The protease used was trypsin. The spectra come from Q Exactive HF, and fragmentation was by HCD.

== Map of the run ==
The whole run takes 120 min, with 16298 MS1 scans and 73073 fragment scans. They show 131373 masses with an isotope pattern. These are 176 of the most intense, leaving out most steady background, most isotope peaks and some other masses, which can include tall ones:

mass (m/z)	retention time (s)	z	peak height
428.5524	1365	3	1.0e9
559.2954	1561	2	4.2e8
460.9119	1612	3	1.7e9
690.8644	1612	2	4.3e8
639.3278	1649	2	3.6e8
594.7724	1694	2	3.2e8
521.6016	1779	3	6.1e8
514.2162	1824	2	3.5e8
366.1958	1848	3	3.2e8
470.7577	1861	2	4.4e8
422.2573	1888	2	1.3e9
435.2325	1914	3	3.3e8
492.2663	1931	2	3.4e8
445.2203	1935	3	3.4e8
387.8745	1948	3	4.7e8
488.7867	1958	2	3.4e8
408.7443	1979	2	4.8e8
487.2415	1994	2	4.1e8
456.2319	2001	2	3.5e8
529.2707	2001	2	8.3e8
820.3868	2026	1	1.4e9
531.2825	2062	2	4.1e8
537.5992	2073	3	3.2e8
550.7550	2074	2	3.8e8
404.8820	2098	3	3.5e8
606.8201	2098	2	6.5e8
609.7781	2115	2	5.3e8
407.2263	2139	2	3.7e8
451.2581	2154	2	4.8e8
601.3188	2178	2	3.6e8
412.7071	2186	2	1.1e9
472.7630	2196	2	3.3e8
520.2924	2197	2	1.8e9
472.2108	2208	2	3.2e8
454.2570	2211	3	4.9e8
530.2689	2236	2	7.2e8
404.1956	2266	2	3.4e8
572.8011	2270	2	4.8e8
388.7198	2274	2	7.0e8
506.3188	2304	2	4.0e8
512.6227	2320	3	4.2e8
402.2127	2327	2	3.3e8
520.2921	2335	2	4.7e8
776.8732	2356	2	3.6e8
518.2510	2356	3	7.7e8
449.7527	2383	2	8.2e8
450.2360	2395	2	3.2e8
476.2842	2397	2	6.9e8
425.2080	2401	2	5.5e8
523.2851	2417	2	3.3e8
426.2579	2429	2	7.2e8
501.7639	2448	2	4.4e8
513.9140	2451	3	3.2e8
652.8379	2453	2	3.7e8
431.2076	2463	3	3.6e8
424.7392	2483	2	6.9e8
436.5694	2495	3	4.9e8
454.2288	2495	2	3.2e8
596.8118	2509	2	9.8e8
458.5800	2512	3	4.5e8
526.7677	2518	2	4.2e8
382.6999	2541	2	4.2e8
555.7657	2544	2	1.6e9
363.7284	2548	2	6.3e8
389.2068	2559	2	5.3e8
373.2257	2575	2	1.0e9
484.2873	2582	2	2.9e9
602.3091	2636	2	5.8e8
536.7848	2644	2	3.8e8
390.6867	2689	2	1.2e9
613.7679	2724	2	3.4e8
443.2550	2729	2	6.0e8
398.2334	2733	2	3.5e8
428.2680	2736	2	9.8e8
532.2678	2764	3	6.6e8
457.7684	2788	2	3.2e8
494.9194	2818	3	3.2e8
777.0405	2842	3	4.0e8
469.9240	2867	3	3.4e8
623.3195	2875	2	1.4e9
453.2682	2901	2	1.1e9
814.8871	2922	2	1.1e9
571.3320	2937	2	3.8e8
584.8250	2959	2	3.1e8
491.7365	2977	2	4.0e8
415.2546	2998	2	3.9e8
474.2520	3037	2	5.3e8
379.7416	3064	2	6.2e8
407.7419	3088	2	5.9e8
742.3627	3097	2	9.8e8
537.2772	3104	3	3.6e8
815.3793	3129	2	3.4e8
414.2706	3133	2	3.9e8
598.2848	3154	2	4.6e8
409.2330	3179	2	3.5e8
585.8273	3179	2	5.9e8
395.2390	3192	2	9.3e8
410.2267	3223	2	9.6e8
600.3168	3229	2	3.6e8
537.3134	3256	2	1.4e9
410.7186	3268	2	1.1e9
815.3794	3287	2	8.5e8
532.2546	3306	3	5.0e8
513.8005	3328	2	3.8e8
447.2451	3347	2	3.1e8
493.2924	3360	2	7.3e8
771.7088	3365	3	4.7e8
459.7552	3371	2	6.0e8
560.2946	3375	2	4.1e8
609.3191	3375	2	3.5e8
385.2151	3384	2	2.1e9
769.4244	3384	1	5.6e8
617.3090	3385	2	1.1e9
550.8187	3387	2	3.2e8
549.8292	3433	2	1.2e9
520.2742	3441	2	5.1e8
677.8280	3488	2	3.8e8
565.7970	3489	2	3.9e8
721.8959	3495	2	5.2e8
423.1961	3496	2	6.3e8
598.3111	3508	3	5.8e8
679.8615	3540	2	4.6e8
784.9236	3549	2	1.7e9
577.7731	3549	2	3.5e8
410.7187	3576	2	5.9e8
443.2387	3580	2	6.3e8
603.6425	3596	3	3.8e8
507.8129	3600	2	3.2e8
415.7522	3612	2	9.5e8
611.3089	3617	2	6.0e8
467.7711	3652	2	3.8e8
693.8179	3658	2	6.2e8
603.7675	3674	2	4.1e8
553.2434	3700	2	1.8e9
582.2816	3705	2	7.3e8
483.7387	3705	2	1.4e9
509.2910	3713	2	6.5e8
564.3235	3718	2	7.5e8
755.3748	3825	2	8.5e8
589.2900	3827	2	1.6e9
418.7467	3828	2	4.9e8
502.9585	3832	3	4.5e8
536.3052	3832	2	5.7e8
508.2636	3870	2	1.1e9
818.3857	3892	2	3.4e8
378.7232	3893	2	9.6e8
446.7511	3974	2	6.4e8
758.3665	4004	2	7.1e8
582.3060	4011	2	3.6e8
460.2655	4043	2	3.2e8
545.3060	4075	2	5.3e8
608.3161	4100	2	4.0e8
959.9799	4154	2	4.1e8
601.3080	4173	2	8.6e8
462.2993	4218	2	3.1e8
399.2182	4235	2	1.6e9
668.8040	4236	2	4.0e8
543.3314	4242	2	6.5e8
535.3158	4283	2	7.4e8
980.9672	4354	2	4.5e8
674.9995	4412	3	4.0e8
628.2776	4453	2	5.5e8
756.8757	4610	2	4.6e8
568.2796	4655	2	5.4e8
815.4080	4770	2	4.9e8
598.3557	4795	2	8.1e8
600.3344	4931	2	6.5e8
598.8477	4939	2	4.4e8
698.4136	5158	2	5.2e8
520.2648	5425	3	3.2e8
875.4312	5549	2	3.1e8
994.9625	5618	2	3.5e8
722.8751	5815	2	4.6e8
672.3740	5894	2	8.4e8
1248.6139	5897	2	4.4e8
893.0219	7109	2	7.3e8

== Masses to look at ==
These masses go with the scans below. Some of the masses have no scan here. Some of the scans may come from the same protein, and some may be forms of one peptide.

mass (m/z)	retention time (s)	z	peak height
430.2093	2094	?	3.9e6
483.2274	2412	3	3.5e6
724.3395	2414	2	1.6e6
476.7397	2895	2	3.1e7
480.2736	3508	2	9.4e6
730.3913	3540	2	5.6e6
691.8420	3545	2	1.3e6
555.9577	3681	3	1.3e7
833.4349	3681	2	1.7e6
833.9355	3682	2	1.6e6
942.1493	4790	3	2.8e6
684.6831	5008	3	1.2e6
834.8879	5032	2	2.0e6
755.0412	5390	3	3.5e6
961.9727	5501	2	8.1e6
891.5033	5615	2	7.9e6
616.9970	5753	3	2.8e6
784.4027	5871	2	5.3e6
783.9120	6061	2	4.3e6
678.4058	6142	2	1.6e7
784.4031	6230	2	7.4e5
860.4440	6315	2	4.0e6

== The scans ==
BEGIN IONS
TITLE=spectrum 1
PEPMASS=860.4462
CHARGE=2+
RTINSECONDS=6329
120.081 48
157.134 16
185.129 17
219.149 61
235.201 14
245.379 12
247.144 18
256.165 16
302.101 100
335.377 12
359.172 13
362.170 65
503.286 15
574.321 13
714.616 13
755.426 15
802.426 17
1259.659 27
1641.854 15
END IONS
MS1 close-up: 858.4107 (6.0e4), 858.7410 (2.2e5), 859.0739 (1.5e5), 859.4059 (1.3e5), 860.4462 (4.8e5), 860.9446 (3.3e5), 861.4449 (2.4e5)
Sequence: FVDVNETIIDALNEK
Conf.: 90%
Other possibilities: n/a
Peak assignments: b3 = 362.170; a2 = 219.149; immonium F = 120.081; y11 = 1259.659; b2 = 247.144; y7 = 802.426; internal-AL = 185.129; internal-AL-CO = 157.134; y4 = 503.286; y5 = 574.321

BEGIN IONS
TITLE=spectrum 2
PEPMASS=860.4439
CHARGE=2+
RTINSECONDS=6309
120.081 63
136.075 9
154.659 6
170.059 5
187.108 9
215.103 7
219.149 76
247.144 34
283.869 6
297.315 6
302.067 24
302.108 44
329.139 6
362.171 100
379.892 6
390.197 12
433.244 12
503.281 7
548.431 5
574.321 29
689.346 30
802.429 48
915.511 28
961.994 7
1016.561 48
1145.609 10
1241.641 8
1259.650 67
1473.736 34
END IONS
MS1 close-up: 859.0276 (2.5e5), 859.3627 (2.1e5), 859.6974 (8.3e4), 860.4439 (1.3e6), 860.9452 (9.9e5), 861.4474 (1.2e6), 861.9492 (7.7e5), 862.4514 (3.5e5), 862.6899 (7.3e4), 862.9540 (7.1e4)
Same precursor as scan 1 and at about the same time. Shared peaks include that scan's b2, b3, y4, y5, y7 and y11.
Sequence: FVDVNETIIDALNEK
Conf.: 99%
Other possibilities: n/a
Peak assignments: b3 = 362.171; a2 = 219.149; y11 = 1259.650; immonium F = 120.081; y9 = 1016.561; y7 = 802.429; y13 = 1473.736; b2 = 247.144; y6 = 689.346; y5 = 574.321; y8 = 915.511; y3 = 390.197; y10 = 1145.609; internal-VD-CO = 187.108; y11-H2O = 1241.641; internal-VD = 215.103; y4 = 503.281

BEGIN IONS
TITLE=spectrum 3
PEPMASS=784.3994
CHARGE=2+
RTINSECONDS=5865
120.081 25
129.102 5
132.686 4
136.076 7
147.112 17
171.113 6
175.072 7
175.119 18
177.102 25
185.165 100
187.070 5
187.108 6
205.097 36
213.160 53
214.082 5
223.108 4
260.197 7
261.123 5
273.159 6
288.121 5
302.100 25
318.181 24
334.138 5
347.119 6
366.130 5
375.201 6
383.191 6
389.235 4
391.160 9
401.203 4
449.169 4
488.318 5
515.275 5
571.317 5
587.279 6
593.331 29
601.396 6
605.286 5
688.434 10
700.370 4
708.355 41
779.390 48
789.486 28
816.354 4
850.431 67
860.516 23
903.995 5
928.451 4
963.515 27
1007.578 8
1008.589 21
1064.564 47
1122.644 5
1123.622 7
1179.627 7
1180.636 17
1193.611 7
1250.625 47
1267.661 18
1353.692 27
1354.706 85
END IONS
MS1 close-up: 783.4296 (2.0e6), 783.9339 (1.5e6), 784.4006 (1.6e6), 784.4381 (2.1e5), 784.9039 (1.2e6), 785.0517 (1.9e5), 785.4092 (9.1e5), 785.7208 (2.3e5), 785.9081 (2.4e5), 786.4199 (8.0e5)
Sequence: GFIGETLAAN[Deamidated]GFEIK
Conf.: 99%
Other possibilities: n/a
Peak assignments: y8 = 850.431; y7 = 779.390; y12 = 1250.625; y10 = 1064.564; y6 = 708.355; b2 = 205.097; y5 = 593.331; y9 = 963.515; a2 = 177.102; immonium F = 120.081; b3 = 318.181; y1 = 147.112; internal-AN[Deamidated]GF = 391.160; y11 = 1193.611; y2 = 260.197; b6-H2O = 587.279; b4 = 375.201; internal-IG = 171.113; y1-H2O = 129.102; internal-GE = 187.070; internal-GFE = 334.138; internal-GET = 288.121; b6 = 605.286; b7-H2O = 700.370; y3 = 389.235; internal-IGET = 401.203; internal-N[Deamidated]GFE = 449.169

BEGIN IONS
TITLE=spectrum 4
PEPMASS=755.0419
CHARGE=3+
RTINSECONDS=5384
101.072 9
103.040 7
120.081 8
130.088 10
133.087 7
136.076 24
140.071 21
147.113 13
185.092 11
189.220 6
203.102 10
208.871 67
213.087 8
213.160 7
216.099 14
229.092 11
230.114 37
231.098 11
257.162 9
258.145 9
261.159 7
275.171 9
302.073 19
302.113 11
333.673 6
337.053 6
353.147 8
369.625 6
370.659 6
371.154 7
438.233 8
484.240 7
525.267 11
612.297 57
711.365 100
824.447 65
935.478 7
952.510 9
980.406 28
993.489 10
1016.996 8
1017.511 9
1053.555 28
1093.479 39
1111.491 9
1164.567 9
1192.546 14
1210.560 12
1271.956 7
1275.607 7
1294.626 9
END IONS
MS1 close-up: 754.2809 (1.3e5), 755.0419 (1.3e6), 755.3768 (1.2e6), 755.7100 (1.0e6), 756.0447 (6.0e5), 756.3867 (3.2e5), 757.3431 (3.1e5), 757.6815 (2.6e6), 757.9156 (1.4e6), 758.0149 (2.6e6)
Sequence: ETTGLDDHELVTQIVSSYQK
Conf.: 99%
Other possibilities: n/a
Peak assignments: y6 = 711.365; y7 = 824.447; y5 = 612.297; b10-H2O = 1093.479; internal-TQ = 230.114; y9 = 1053.555; b9-H2O = 980.406; immonium Y = 136.076; b11-H2O = 1192.546; y1 = 147.113; b11 = 1210.560; y4 = 525.267; b2 = 231.098; y1-NH3 = 130.088; a2 = 203.102; y2-NH3 = 258.145; immonium Q = 101.072; y2 = 275.171; b10 = 1111.491; y8 = 952.510; y2-H2O = 257.162; y3 = 438.233; b2-H2O = 213.087; y18^2 = 1016.996; b4-H2O = 371.154; y8-NH3 = 935.478; internal-LV = 213.160; b5-H2O = 484.240

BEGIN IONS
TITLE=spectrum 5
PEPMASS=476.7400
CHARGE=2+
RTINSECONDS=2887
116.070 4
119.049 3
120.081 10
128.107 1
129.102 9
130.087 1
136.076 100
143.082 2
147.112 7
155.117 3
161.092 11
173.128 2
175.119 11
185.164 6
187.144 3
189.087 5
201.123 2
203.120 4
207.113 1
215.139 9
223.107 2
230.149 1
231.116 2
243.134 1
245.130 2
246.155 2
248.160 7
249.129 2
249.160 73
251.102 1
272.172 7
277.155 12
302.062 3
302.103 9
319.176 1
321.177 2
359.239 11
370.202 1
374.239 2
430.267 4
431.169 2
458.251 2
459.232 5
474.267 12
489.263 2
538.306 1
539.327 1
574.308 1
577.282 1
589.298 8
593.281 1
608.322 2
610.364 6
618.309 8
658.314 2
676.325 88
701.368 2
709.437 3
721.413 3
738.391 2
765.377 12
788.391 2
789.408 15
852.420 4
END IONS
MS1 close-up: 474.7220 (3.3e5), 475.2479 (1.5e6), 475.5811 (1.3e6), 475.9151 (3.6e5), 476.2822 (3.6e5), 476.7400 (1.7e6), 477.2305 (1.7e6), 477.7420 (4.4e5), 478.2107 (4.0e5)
Sequence: YLSDDIAR
Conf.: 99%
Other possibilities: n/a
Peak assignments: immonium Y = 136.076; y6 = 676.325; a2 = 249.160; y7 = 789.408; b2 = 277.155; y4 = 474.267; y3 = 359.239; y1 = 175.119; y5 = 589.298; internal-LS = 201.123; internal-LS-CO = 173.128; y2 = 246.155; y6-H2O = 658.314
Another precursor seems to contribute: TSFEDNLK, charge 2, m/z 477.23; its peaks: y1 = 147.112; b2 = 189.087; y3 = 374.239; y4 = 489.263; y5 = 618.309; y6 = 765.377

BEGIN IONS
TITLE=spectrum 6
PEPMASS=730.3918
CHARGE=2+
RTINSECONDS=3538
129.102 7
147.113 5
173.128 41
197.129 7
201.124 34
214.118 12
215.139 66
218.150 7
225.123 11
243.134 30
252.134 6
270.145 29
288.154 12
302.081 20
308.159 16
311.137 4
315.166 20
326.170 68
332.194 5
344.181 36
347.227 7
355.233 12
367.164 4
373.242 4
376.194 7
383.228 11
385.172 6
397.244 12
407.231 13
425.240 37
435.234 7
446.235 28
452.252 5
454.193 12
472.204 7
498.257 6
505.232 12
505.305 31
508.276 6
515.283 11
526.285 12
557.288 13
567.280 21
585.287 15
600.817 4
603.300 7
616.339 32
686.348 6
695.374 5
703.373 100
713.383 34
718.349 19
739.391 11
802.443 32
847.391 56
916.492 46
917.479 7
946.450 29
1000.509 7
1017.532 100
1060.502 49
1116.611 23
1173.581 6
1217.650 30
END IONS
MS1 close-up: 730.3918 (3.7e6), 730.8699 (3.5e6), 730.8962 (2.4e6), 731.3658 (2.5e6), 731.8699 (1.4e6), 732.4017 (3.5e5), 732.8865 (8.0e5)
Sequence: EITVTNVSGINNAK
Conf.: 99%
Other possibilities: n/a
Peak assignments: y10 = 1017.532; y7 = 703.373; b3-H2O = 326.170; a2 = 215.139; y9 = 916.492; b4-H2O = 425.240; b3 = 344.181; y2-NH3 = 201.124; y6 = 616.339; y8 = 802.443; y12 = 1217.650; b2 = 243.134; y4 = 446.235; y11 = 1116.611; y3-NH3 = 315.166; b5-H2O = 526.285; internal-NV = 214.118; b2-H2O = 225.123; b7-H2O = 739.391; y1-H2O = 129.102; y2 = 218.150; y10-NH3 = 1000.509; y7-NH3 = 686.348; y1 = 147.113; y3 = 332.194; y12-NH3^2 = 600.817

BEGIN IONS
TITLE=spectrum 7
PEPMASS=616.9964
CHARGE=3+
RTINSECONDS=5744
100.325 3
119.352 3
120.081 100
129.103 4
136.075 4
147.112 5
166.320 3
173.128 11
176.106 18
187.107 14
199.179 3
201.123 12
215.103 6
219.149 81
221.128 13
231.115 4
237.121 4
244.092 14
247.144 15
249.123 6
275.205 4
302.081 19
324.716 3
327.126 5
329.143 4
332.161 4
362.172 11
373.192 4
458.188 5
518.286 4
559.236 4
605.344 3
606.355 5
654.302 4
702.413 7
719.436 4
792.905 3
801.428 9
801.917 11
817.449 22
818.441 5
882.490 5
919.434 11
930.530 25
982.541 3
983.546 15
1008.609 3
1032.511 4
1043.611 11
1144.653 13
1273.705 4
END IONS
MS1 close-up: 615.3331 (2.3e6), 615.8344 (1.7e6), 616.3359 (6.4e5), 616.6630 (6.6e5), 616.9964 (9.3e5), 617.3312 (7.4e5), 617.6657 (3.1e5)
Sequence: FVDVNETIIDALNEKK at M+1
Conf.: 95%
Other possibilities: n/a
Peak assignments: immonium F = 120.081; a2 = 219.149; y8 = 930.530; y7 = 817.449; b2 = 247.144; internal-VD-CO = 187.107; internal-NE = 244.092; y10 = 1144.653; y9 = 1043.611; b3 = 362.172; y14^2 = 801.428; y6 = 702.413; internal-VD = 215.103; internal-DVNE = 458.188; y1 = 147.112; internal-DVN = 329.143; y11 = 1273.705; y4 = 518.286; y2 = 275.205; y1-H2O = 129.103; y14-NH3^2 = 792.905

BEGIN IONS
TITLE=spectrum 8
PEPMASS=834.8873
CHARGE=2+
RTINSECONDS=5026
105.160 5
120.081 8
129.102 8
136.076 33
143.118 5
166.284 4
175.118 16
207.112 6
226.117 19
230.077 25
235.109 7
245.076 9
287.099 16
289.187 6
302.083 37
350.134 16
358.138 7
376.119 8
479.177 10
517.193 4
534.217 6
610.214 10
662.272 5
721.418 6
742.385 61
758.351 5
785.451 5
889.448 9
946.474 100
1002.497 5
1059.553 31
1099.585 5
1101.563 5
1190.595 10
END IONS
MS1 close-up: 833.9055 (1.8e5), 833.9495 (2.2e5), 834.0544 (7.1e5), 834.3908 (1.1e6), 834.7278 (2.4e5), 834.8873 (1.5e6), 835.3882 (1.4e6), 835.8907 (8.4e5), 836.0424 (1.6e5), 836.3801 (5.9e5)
Sequence: YADEMIGFPNAAVDR
Conf.: 99%
Other possibilities: n/a
Peak assignments: y9 = 946.474; y7 = 742.385; immonium Y = 136.076; y10 = 1059.553; b3 = 350.134; y1 = 175.118; b5 = 610.214; y11 = 1190.595; b4 = 479.177; internal-DE = 245.076; y8 = 889.448; internal-DEM = 376.119; immonium F = 120.081; b2 = 235.109; a2 = 207.112

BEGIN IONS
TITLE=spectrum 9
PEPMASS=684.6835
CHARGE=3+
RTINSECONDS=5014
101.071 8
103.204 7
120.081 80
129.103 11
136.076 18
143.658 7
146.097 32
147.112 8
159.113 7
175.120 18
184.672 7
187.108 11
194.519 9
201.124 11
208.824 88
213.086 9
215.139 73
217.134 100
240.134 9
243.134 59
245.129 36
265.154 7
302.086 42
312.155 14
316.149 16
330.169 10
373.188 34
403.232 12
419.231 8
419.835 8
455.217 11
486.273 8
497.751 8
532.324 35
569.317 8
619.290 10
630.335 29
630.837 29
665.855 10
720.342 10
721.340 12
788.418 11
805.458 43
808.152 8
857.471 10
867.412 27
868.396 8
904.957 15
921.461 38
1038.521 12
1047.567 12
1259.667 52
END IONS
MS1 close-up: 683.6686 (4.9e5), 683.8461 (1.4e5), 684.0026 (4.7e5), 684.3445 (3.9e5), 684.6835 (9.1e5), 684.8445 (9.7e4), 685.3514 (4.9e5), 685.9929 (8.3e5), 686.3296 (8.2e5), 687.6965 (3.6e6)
Sequence: LESVEYAPDLEPYIERK at M+1
Conf.: 90%
Other possibilities: n/a
Peak assignments: a2 = 215.139; b2 = 243.134; y10 = 1259.667; y6 = 805.458; y10^2 M+1 = 630.837; y10^2 = 630.335; immonium Y = 136.076; internal-ESV = 316.149; y15^2 = 904.957; b3-H2O = 312.155; b6 = 721.340; y6^2 = 403.232; internal-PDLE = 455.217; y1-H2O = 129.103; y11^2 = 665.855; b3 = 330.169; y1 = 147.112

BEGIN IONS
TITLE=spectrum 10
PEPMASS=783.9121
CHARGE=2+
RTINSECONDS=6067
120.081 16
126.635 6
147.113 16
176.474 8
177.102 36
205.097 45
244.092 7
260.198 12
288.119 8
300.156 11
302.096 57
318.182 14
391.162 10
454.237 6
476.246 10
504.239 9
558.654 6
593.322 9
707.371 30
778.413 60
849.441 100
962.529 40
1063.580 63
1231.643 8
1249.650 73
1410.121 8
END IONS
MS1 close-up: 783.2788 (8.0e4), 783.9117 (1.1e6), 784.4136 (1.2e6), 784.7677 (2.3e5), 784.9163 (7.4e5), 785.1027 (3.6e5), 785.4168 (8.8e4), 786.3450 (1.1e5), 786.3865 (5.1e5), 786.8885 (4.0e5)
Relative to scan 3, the neutral mass is about 0.97 Da lighter. Recurring here: scan 3's b2, b3, y1, y2 and y5. Moved by the same mass: that scan's y6 to 707.371, y7 to 778.413, y8 to 849.441, y9 to 962.529, y10 to 1063.580.
Sequence: GFIGETLAANGFEIK
Conf.: 99%
Other possibilities: n/a
Peak assignments: y8 = 849.441; y12 = 1249.650; y10 = 1063.580; y7 = 778.413; b2 = 205.097; y9 = 962.529; a2 = 177.102; y6 = 707.371; immonium F = 120.081; y1 = 147.113; b3 = 318.182; y2 = 260.198; internal-IGE = 300.156; y5 = 593.322; b5 = 504.239; y12-H2O = 1231.643; internal-GET = 288.119

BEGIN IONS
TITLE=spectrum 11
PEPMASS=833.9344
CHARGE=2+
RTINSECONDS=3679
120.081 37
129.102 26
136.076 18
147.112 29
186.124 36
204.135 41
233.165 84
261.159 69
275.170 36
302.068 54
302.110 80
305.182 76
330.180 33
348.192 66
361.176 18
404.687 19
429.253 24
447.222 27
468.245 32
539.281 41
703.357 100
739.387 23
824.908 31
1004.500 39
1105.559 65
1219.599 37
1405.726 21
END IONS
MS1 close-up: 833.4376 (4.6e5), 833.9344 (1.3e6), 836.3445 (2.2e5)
Sequence: LFSVNTGHATVAYTGK at M+1
Conf.: 99%
Other possibilities: n/a
Peak assignments: y14^2 = 703.357; a2 = 233.165; y3 = 305.182; b2 = 261.159; b3 = 348.192; y11 = 1105.559; y2 = 204.135; y5 = 539.281; y10 = 1004.500; y12 = 1219.599; immonium F = 120.081; y2-H2O = 186.124; b3-H2O = 330.180; y4 = 468.245; parent-NH3^2 = 824.908; y1 = 147.112; y1-H2O = 129.102; b4-H2O = 429.253; y7 = 739.387; y14 = 1405.726; immonium Y = 136.076

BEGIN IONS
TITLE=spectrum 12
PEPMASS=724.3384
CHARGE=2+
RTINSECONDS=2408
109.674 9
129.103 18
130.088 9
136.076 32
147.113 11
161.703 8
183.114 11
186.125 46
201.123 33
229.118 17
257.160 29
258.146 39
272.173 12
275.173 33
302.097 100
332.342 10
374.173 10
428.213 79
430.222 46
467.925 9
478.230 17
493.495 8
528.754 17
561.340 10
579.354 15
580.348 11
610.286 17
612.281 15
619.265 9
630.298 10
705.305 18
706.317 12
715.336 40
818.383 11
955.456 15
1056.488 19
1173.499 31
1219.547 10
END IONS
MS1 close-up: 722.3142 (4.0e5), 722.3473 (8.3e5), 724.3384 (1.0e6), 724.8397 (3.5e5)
Sequence: EVYTHLADEDQK
Conf.: 99%
Other possibilities: n/a
Peak assignments: parent-H2O^2 = 715.336; y2-NH3 = 258.146; a2 = 201.123; y2 = 275.173; immonium Y = 136.076; b10 = 1173.499; y2-H2O = 257.160; y9 = 1056.488; y1-H2O = 129.103; y6 = 705.305; y8^2 = 478.230; y10^2 = 610.286; y9^2 = 528.754; b2 = 229.118; b5-H2O = 612.281; y8 = 955.456; y7 = 818.383; y1 = 147.113; y10 = 1219.547; b3-H2O = 374.173; b5 = 630.298; y1-NH3 = 130.088

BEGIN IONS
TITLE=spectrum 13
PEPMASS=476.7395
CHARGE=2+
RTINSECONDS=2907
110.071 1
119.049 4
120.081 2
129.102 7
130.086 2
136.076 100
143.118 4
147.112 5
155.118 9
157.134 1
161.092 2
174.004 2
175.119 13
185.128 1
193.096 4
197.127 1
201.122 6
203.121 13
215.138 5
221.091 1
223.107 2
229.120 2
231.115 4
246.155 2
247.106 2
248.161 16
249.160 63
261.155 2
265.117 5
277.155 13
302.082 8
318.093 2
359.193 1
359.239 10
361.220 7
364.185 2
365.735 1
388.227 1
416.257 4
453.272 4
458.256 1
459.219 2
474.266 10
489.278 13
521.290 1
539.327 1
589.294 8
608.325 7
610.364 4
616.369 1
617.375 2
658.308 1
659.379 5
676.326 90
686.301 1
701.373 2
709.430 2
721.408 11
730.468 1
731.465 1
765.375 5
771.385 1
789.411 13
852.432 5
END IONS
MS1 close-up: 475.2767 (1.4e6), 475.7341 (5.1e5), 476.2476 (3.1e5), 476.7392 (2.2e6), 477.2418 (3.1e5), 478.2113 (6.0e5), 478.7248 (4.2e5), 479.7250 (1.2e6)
The same precursor as scan 5 and at about the same time. Shared peaks include that scan's b2, y1, y2, y3, y4, y5, y6 and y7.
Sequence: YLSDDIAR
Conf.: 99%
Other possibilities: n/a
Peak assignments: immonium Y = 136.076; y6 = 676.326; a2 = 249.160; y7 = 789.411; y1 = 175.119; b2 = 277.155; y3 = 359.239; y4 = 474.266; y5 = 589.294; internal-LS = 201.122; internal-SDD = 318.093; y2 = 246.155; internal-DI = 229.120; b3 = 364.185; internal-IA-CO = 157.134; internal-IA = 185.128

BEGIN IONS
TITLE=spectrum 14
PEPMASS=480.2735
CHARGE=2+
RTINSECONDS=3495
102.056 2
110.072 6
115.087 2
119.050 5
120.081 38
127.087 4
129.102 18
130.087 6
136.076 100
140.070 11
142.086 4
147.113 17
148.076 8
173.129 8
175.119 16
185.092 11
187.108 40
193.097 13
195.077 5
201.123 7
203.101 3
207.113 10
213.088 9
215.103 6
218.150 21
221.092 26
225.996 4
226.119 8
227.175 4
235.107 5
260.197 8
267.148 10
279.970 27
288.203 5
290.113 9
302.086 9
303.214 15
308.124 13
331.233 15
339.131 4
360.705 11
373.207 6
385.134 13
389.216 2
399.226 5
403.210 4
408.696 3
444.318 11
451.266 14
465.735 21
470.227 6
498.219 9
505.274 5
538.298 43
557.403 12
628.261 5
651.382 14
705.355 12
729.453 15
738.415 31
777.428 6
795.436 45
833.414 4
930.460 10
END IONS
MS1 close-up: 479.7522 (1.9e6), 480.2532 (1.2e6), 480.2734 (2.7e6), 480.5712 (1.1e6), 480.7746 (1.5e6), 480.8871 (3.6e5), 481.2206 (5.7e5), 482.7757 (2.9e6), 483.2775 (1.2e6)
Sequence: ETGDLLIAK
Conf.: 99%
Other possibilities: n/a
Peak assignments: y2 = 218.150; y1-H2O = 129.102; y1 = 147.113; y7 = 729.453; y3 = 331.233; b4-H2O = 385.134; y5 = 557.403; y4 = 444.318; b5-H2O = 498.219; b2-H2O = 213.088; y2-NH3 = 201.123; y1-NH3 = 130.087; internal-GDLL = 399.226; a2 = 203.101; a1 = 102.056
Another precursor seems to contribute: YGSLSYIR, charge 2, m/z 479.75; its peaks: y1 = 175.119; b2 = 221.092; y2 = 288.203; b3 = 308.124; y3 = 451.266; y4 = 538.298; y5 = 651.382; y6 = 738.415; y7 = 795.436

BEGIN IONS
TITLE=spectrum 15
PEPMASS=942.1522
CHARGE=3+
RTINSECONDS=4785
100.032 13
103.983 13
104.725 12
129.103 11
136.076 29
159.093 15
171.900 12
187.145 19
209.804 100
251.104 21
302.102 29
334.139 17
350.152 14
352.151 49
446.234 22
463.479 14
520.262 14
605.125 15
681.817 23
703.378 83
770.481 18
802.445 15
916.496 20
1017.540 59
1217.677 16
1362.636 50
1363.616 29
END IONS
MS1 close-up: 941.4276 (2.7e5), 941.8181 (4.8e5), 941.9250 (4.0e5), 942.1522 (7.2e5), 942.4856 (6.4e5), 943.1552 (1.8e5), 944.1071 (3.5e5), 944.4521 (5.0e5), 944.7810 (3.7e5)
Sequence: SYTIQLADESQKEITVTNVSGINNAK at M+1
Conf.: 90%
Other possibilities: n/a
Peak assignments: y7 = 703.378; y10 = 1017.540; b3 = 352.151; immonium Y = 136.076; y4 = 446.234; b2 = 251.104; y9 = 916.496; b3-H2O = 334.139; y8 = 802.445; y1-H2O = 129.103

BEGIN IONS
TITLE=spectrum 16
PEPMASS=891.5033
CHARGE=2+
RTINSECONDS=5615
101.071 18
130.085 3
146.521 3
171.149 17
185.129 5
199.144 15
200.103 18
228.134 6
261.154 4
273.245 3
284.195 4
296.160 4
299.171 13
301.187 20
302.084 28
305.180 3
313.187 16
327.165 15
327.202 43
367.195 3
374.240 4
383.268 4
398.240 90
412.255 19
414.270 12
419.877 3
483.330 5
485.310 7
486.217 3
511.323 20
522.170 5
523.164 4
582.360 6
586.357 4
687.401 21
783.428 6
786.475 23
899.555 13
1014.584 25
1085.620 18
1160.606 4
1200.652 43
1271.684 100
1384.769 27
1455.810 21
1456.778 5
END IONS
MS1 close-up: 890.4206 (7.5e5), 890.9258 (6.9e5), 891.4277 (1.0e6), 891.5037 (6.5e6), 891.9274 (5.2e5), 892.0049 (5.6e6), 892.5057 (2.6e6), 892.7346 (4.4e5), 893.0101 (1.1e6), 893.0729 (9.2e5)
Sequence: VVQAIADADIVTTAIGPK
Conf.: 99%
Other possibilities: n/a
Peak assignments: y13 = 1271.684; b4 = 398.240; b3 = 327.202; y12 = 1200.652; y14 = 1384.769; y10 = 1014.584; y8 = 786.475; y7 = 687.401; y15 = 1455.810; y3 = 301.187; b5 = 511.323; internal-VQAI = 412.255; immonium Q = 101.071; internal-QA = 200.103; y11 = 1085.620; a2 = 171.149; internal-QAI = 313.187; b2 = 199.144; y9 = 899.555; internal-VQA = 299.171; y4 = 414.270; y5 = 485.310; y16-H2O^2 = 783.428; internal-VQ = 228.134; b6 = 582.360; internal-AI = 185.129; a5 = 483.330; y6 = 586.357; y1-NH3 = 130.085

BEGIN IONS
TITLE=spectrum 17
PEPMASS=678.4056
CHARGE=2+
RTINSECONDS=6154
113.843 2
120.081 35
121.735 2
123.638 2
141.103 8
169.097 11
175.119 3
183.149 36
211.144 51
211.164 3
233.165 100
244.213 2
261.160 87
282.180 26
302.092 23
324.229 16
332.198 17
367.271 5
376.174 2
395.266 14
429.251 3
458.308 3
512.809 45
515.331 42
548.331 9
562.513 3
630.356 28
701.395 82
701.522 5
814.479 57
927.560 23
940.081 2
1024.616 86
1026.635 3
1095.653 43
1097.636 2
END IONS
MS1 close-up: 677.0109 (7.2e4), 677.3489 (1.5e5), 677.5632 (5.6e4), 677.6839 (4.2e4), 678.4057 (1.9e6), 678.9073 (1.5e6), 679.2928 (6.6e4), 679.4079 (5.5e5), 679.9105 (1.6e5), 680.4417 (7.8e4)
Sequence: FIAPLIADGIVAR
Conf.: 99%
Other possibilities: n/a
Peak assignments: a2 = 233.165; b2 = 261.160; y10 = 1024.616; y7 = 701.395; y8 = 814.479; internal-PL = 211.144; y10^2 = 512.809; y11 = 1095.653; y5 = 515.331; internal-PL-CO = 183.149; immonium F = 120.081; y6 = 630.356; internal-IAP = 282.180; y9 = 927.560; b3 = 332.198; internal-PLI = 324.229; internal-IAPL = 395.266; internal-AP = 169.097; y11^2 = 548.331; internal-AP-CO = 141.103; y1 = 175.119; b4 = 429.251; y4 = 458.308

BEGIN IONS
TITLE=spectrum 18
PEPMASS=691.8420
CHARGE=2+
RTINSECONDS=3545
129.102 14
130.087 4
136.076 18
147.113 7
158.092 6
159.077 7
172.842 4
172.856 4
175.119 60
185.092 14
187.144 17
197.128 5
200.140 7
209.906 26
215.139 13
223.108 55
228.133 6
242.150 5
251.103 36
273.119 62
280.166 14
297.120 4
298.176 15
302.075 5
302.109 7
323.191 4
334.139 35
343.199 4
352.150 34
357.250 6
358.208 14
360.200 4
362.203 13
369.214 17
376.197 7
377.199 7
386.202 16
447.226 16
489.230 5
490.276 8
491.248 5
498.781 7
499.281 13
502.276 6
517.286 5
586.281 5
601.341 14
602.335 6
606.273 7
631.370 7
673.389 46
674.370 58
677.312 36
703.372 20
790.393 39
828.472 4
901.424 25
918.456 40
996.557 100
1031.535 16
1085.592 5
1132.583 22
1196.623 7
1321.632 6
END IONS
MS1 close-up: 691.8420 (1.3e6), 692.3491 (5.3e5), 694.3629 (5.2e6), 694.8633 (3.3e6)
Sequence: SYTIQLADESQK
Conf.: 99%
Other possibilities: n/a
Peak assignments: a2 = 223.108; y8 = 918.456; y7 = 790.393; b2 = 251.103; y6 = 677.312; b3-H2O = 334.139; b3 = 352.150; y8-NH3 = 901.424; y10 = 1132.583; immonium Y = 136.076; b4-H2O = 447.226; y9 = 1031.535; y1-H2O = 129.102; y3 = 362.203; y5 = 606.273; y1 = 147.113; y4 = 491.248; internal-TIQ = 343.199; y1-NH3 = 130.087
Another precursor seems to contribute: SANLPANIVQAQR, charge 2, m/z 691.38; its peaks: b2 = 159.077; y1 = 175.119; b3 = 273.119; b4 = 386.202; y4 = 502.276; y5 = 601.341; y7 = 828.472; y9 = 996.557

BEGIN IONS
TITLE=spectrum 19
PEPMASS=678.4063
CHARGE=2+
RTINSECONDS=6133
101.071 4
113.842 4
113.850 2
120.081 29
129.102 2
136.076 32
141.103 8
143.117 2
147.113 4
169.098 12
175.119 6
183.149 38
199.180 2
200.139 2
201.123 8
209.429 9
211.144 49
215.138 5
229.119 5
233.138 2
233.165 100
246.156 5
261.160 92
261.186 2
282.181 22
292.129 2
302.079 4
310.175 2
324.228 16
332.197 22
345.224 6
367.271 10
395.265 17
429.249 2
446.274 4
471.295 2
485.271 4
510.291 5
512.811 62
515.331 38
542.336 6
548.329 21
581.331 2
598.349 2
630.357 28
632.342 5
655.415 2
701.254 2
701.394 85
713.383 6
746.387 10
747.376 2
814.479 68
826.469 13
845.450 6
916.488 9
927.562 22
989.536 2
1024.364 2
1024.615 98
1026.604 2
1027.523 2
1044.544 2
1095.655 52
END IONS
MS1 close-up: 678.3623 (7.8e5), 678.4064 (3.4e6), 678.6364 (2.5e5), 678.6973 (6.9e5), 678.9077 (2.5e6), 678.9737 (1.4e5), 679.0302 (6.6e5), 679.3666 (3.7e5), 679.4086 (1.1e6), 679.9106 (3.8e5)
Same precursor as scan 17 and at about the same time. Shared peaks include scan 17's y6, y7, y8, y9, y10, y10^2, y11 and y11^2.
Sequence: FIAPLIADGIVAR
Conf.: 99%
Other possibilities: n/a
Peak assignments: a2 = 233.165; y10 = 1024.615; b2 = 261.160; y7 = 701.394; y8 = 814.479; y10^2 = 512.811; y11 = 1095.655; internal-PL = 211.144; y5 = 515.331; internal-PL-CO = 183.149; immonium F = 120.081; y6 = 630.357; internal-IAP = 282.181; y9 = 927.562; b3 = 332.197; y11^2 = 548.329; internal-IAPL = 395.265; internal-PLI = 324.228; internal-AP = 169.098; internal-AP-CO = 141.103; y3 = 345.224; y1 = 175.119; b5 = 542.336; internal-PLIAD = 510.291; y2 = 246.156; b4 = 429.249; b6 = 655.415
Another precursor seems to contribute: DLIKENLYQAVNGEWLK, charge 3, m/z 678.36; its peaks: y1 = 147.113; b2 = 229.119; y3 = 446.274; y5 = 632.342; b6 = 713.383; y6 = 746.387; b7 = 826.469; y7 = 845.450; y8 = 916.488; b8 = 989.536; y9 = 1044.544

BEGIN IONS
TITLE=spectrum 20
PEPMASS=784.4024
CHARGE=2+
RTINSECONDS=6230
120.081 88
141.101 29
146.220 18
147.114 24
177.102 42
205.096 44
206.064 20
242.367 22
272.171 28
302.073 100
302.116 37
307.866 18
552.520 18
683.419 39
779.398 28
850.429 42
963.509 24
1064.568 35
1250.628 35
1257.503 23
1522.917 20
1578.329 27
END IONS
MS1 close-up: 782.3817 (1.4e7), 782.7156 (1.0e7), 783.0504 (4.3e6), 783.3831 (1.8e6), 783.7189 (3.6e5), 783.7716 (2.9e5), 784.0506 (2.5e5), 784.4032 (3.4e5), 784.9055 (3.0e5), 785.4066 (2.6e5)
Same precursor as scan 3, but 6 min later. Recurring here: scan 3's b2, y1, y7, y8, y9, y10 and y12.
Sequence: GFIGETLAAN[Deamidated]GFEIK
Conf.: 90%
Other possibilities: n/a
Peak assignments: immonium F = 120.081; b2 = 205.096; a2 = 177.102; y8 = 850.429; y12 = 1250.628; y10 = 1064.568; y7 = 779.398; y9 = 963.509; y1 = 147.114

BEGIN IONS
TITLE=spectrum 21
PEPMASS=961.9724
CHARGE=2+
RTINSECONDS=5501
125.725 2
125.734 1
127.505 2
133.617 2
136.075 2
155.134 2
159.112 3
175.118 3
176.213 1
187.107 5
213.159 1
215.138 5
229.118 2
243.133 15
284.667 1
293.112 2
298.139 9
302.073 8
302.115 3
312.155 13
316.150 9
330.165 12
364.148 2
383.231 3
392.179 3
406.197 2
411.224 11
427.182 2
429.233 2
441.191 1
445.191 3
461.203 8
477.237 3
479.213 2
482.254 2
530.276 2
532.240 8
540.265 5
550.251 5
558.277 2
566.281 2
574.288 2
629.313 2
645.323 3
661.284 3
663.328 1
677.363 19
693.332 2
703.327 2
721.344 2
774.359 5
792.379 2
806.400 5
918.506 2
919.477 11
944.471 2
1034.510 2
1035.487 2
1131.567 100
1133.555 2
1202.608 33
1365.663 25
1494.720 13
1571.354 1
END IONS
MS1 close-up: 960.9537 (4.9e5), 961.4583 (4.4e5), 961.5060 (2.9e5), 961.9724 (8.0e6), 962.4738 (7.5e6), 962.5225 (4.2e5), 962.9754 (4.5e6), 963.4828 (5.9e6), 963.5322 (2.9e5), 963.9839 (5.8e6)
Sequence: LESVEYAPDLEPYIER
Conf.: 99%
Other possibilities: n/a
Peak assignments: y9 = 1131.567; y10 = 1202.608; y11 = 1365.663; y5 = 677.363; b2 = 243.133; b3-H2O = 312.155; y12 = 1494.720; b3 = 330.165; y7 = 919.477; b4-H2O = 411.224; internal-ESV = 316.150; internal-ESV-H2O = 298.139; internal-EYAP = 461.203; internal-SV = 187.107; y6 = 806.400; b5-H2O = 540.265; b7-H2O = 774.359; a2 = 215.138; y1 = 175.118; internal-ESVE = 445.191; internal-SV-CO = 159.112; internal-VEY = 392.179; b4 = 429.233; internal-SVEY = 479.213; internal-VE = 229.118; b6 = 721.344; b7 = 792.379; immonium Y = 136.075; y8 = 1034.510; b5 = 558.277; y9^2 = 566.281; internal-EY = 293.112; a5 = 530.276; internal-YIE = 406.197; internal-EYA = 364.148; b6-H2O = 703.327

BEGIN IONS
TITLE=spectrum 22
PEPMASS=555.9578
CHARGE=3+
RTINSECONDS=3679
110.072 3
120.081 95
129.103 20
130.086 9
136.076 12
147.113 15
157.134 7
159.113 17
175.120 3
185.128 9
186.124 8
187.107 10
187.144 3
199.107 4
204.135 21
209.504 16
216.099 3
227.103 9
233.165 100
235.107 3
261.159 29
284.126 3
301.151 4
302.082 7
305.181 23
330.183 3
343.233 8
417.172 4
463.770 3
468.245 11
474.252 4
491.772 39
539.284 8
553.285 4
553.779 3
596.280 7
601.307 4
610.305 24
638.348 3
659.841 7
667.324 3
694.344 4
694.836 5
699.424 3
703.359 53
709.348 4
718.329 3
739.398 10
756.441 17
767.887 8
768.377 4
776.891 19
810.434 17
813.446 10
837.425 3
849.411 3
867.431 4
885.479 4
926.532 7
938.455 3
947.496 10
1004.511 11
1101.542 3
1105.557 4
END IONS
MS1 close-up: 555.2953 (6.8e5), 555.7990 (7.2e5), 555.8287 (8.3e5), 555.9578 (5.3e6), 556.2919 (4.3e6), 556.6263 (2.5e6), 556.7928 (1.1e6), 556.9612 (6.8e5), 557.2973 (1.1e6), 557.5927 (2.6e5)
Sequence: LFSVNTGHATVAYTGK
Conf.: 99%
Other possibilities: n/a
Peak assignments: a2 = 233.165; immonium F = 120.081; y14^2 = 703.359; b2 = 261.159; y12^2 = 610.305; y3 = 305.181; y2 = 204.135; y1-H2O = 129.103; y15^2 = 776.891; y8 = 810.434; y1 = 147.113; immonium Y = 136.076; y10 = 1004.511; y4 = 468.245; y2-NH3 = 187.107; y7 = 739.398; y9 = 947.496; y1-NH3 = 130.086; y5 = 539.284; y2-H2O = 186.124; y15-H2O^2 = 767.887; y13^2 = 659.841; y14-NH3^2 = 694.836; y11^2 = 553.285; y15-NH3^2 = 768.377; y12-H2O^2 = 601.307; y9^2 = 474.252; y11 = 1105.557; y14-H2O^2 = 694.344; internal-SVN = 301.151; y6 = 638.348; internal-NT = 216.099; b3-H2O = 330.183; internal-FS = 235.107; immonium H = 110.072

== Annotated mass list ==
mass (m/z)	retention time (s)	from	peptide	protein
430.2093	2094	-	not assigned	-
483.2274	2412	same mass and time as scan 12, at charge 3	EVYTHLADEDQK	mtlD
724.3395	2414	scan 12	EVYTHLADEDQK	mtlD
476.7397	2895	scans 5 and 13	YLSDDIAR	mtlD
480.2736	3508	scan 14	ETGDLLIAK	mtlD
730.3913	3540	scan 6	EITVTNVSGINNAK	mtlD
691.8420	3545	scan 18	SYTIQLADESQK	mtlD
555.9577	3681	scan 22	LFSVNTGHATVAYTGK	mtlD
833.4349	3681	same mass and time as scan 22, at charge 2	LFSVNTGHATVAYTGK	mtlD
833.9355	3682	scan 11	LFSVNTGHATVAYTGK at M+1	mtlD
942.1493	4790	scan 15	SYTIQLADESQKEITVTNVSGINNAK at M+1	mtlD
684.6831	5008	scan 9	LESVEYAPDLEPYIERK at M+1	mtlD
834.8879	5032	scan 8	YADEMIGFPNAAVDR	mtlD
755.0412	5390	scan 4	ETTGLDDHELVTQIVSSYQK	mtlD
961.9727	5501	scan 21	LESVEYAPDLEPYIER	mtlD
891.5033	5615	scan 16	VVQAIADADIVTTAIGPK	mtlD
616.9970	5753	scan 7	FVDVNETIIDALNEKK at M+1	mtlD
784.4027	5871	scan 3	GFIGETLAAN[Deamidated]GFEIK	mtlD
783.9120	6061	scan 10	GFIGETLAANGFEIK	mtlD
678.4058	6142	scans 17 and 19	FIAPLIADGIVAR	mtlD
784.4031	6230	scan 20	GFIGETLAAN[Deamidated]GFEIK	mtlD
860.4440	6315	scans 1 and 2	FVDVNETIIDALNEK	mtlD

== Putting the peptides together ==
- Scans 1, 2, 3, 4, 5, 6, 7, 8, 9, 10, 11, 12, 13, 14, 15, 16, 17, 18, 19, 20, 21 and 22: 16 peptides of Mannitol-1-phosphate 5-dehydrogenase (mtlD, A0A3S6QWV4, Liquorilactobacillus hordei). These scans cover residues 14-70, 75-92, 96-108, 135-161, 196-228, 254-262, 285-292 and 360-379 of its 384 residues.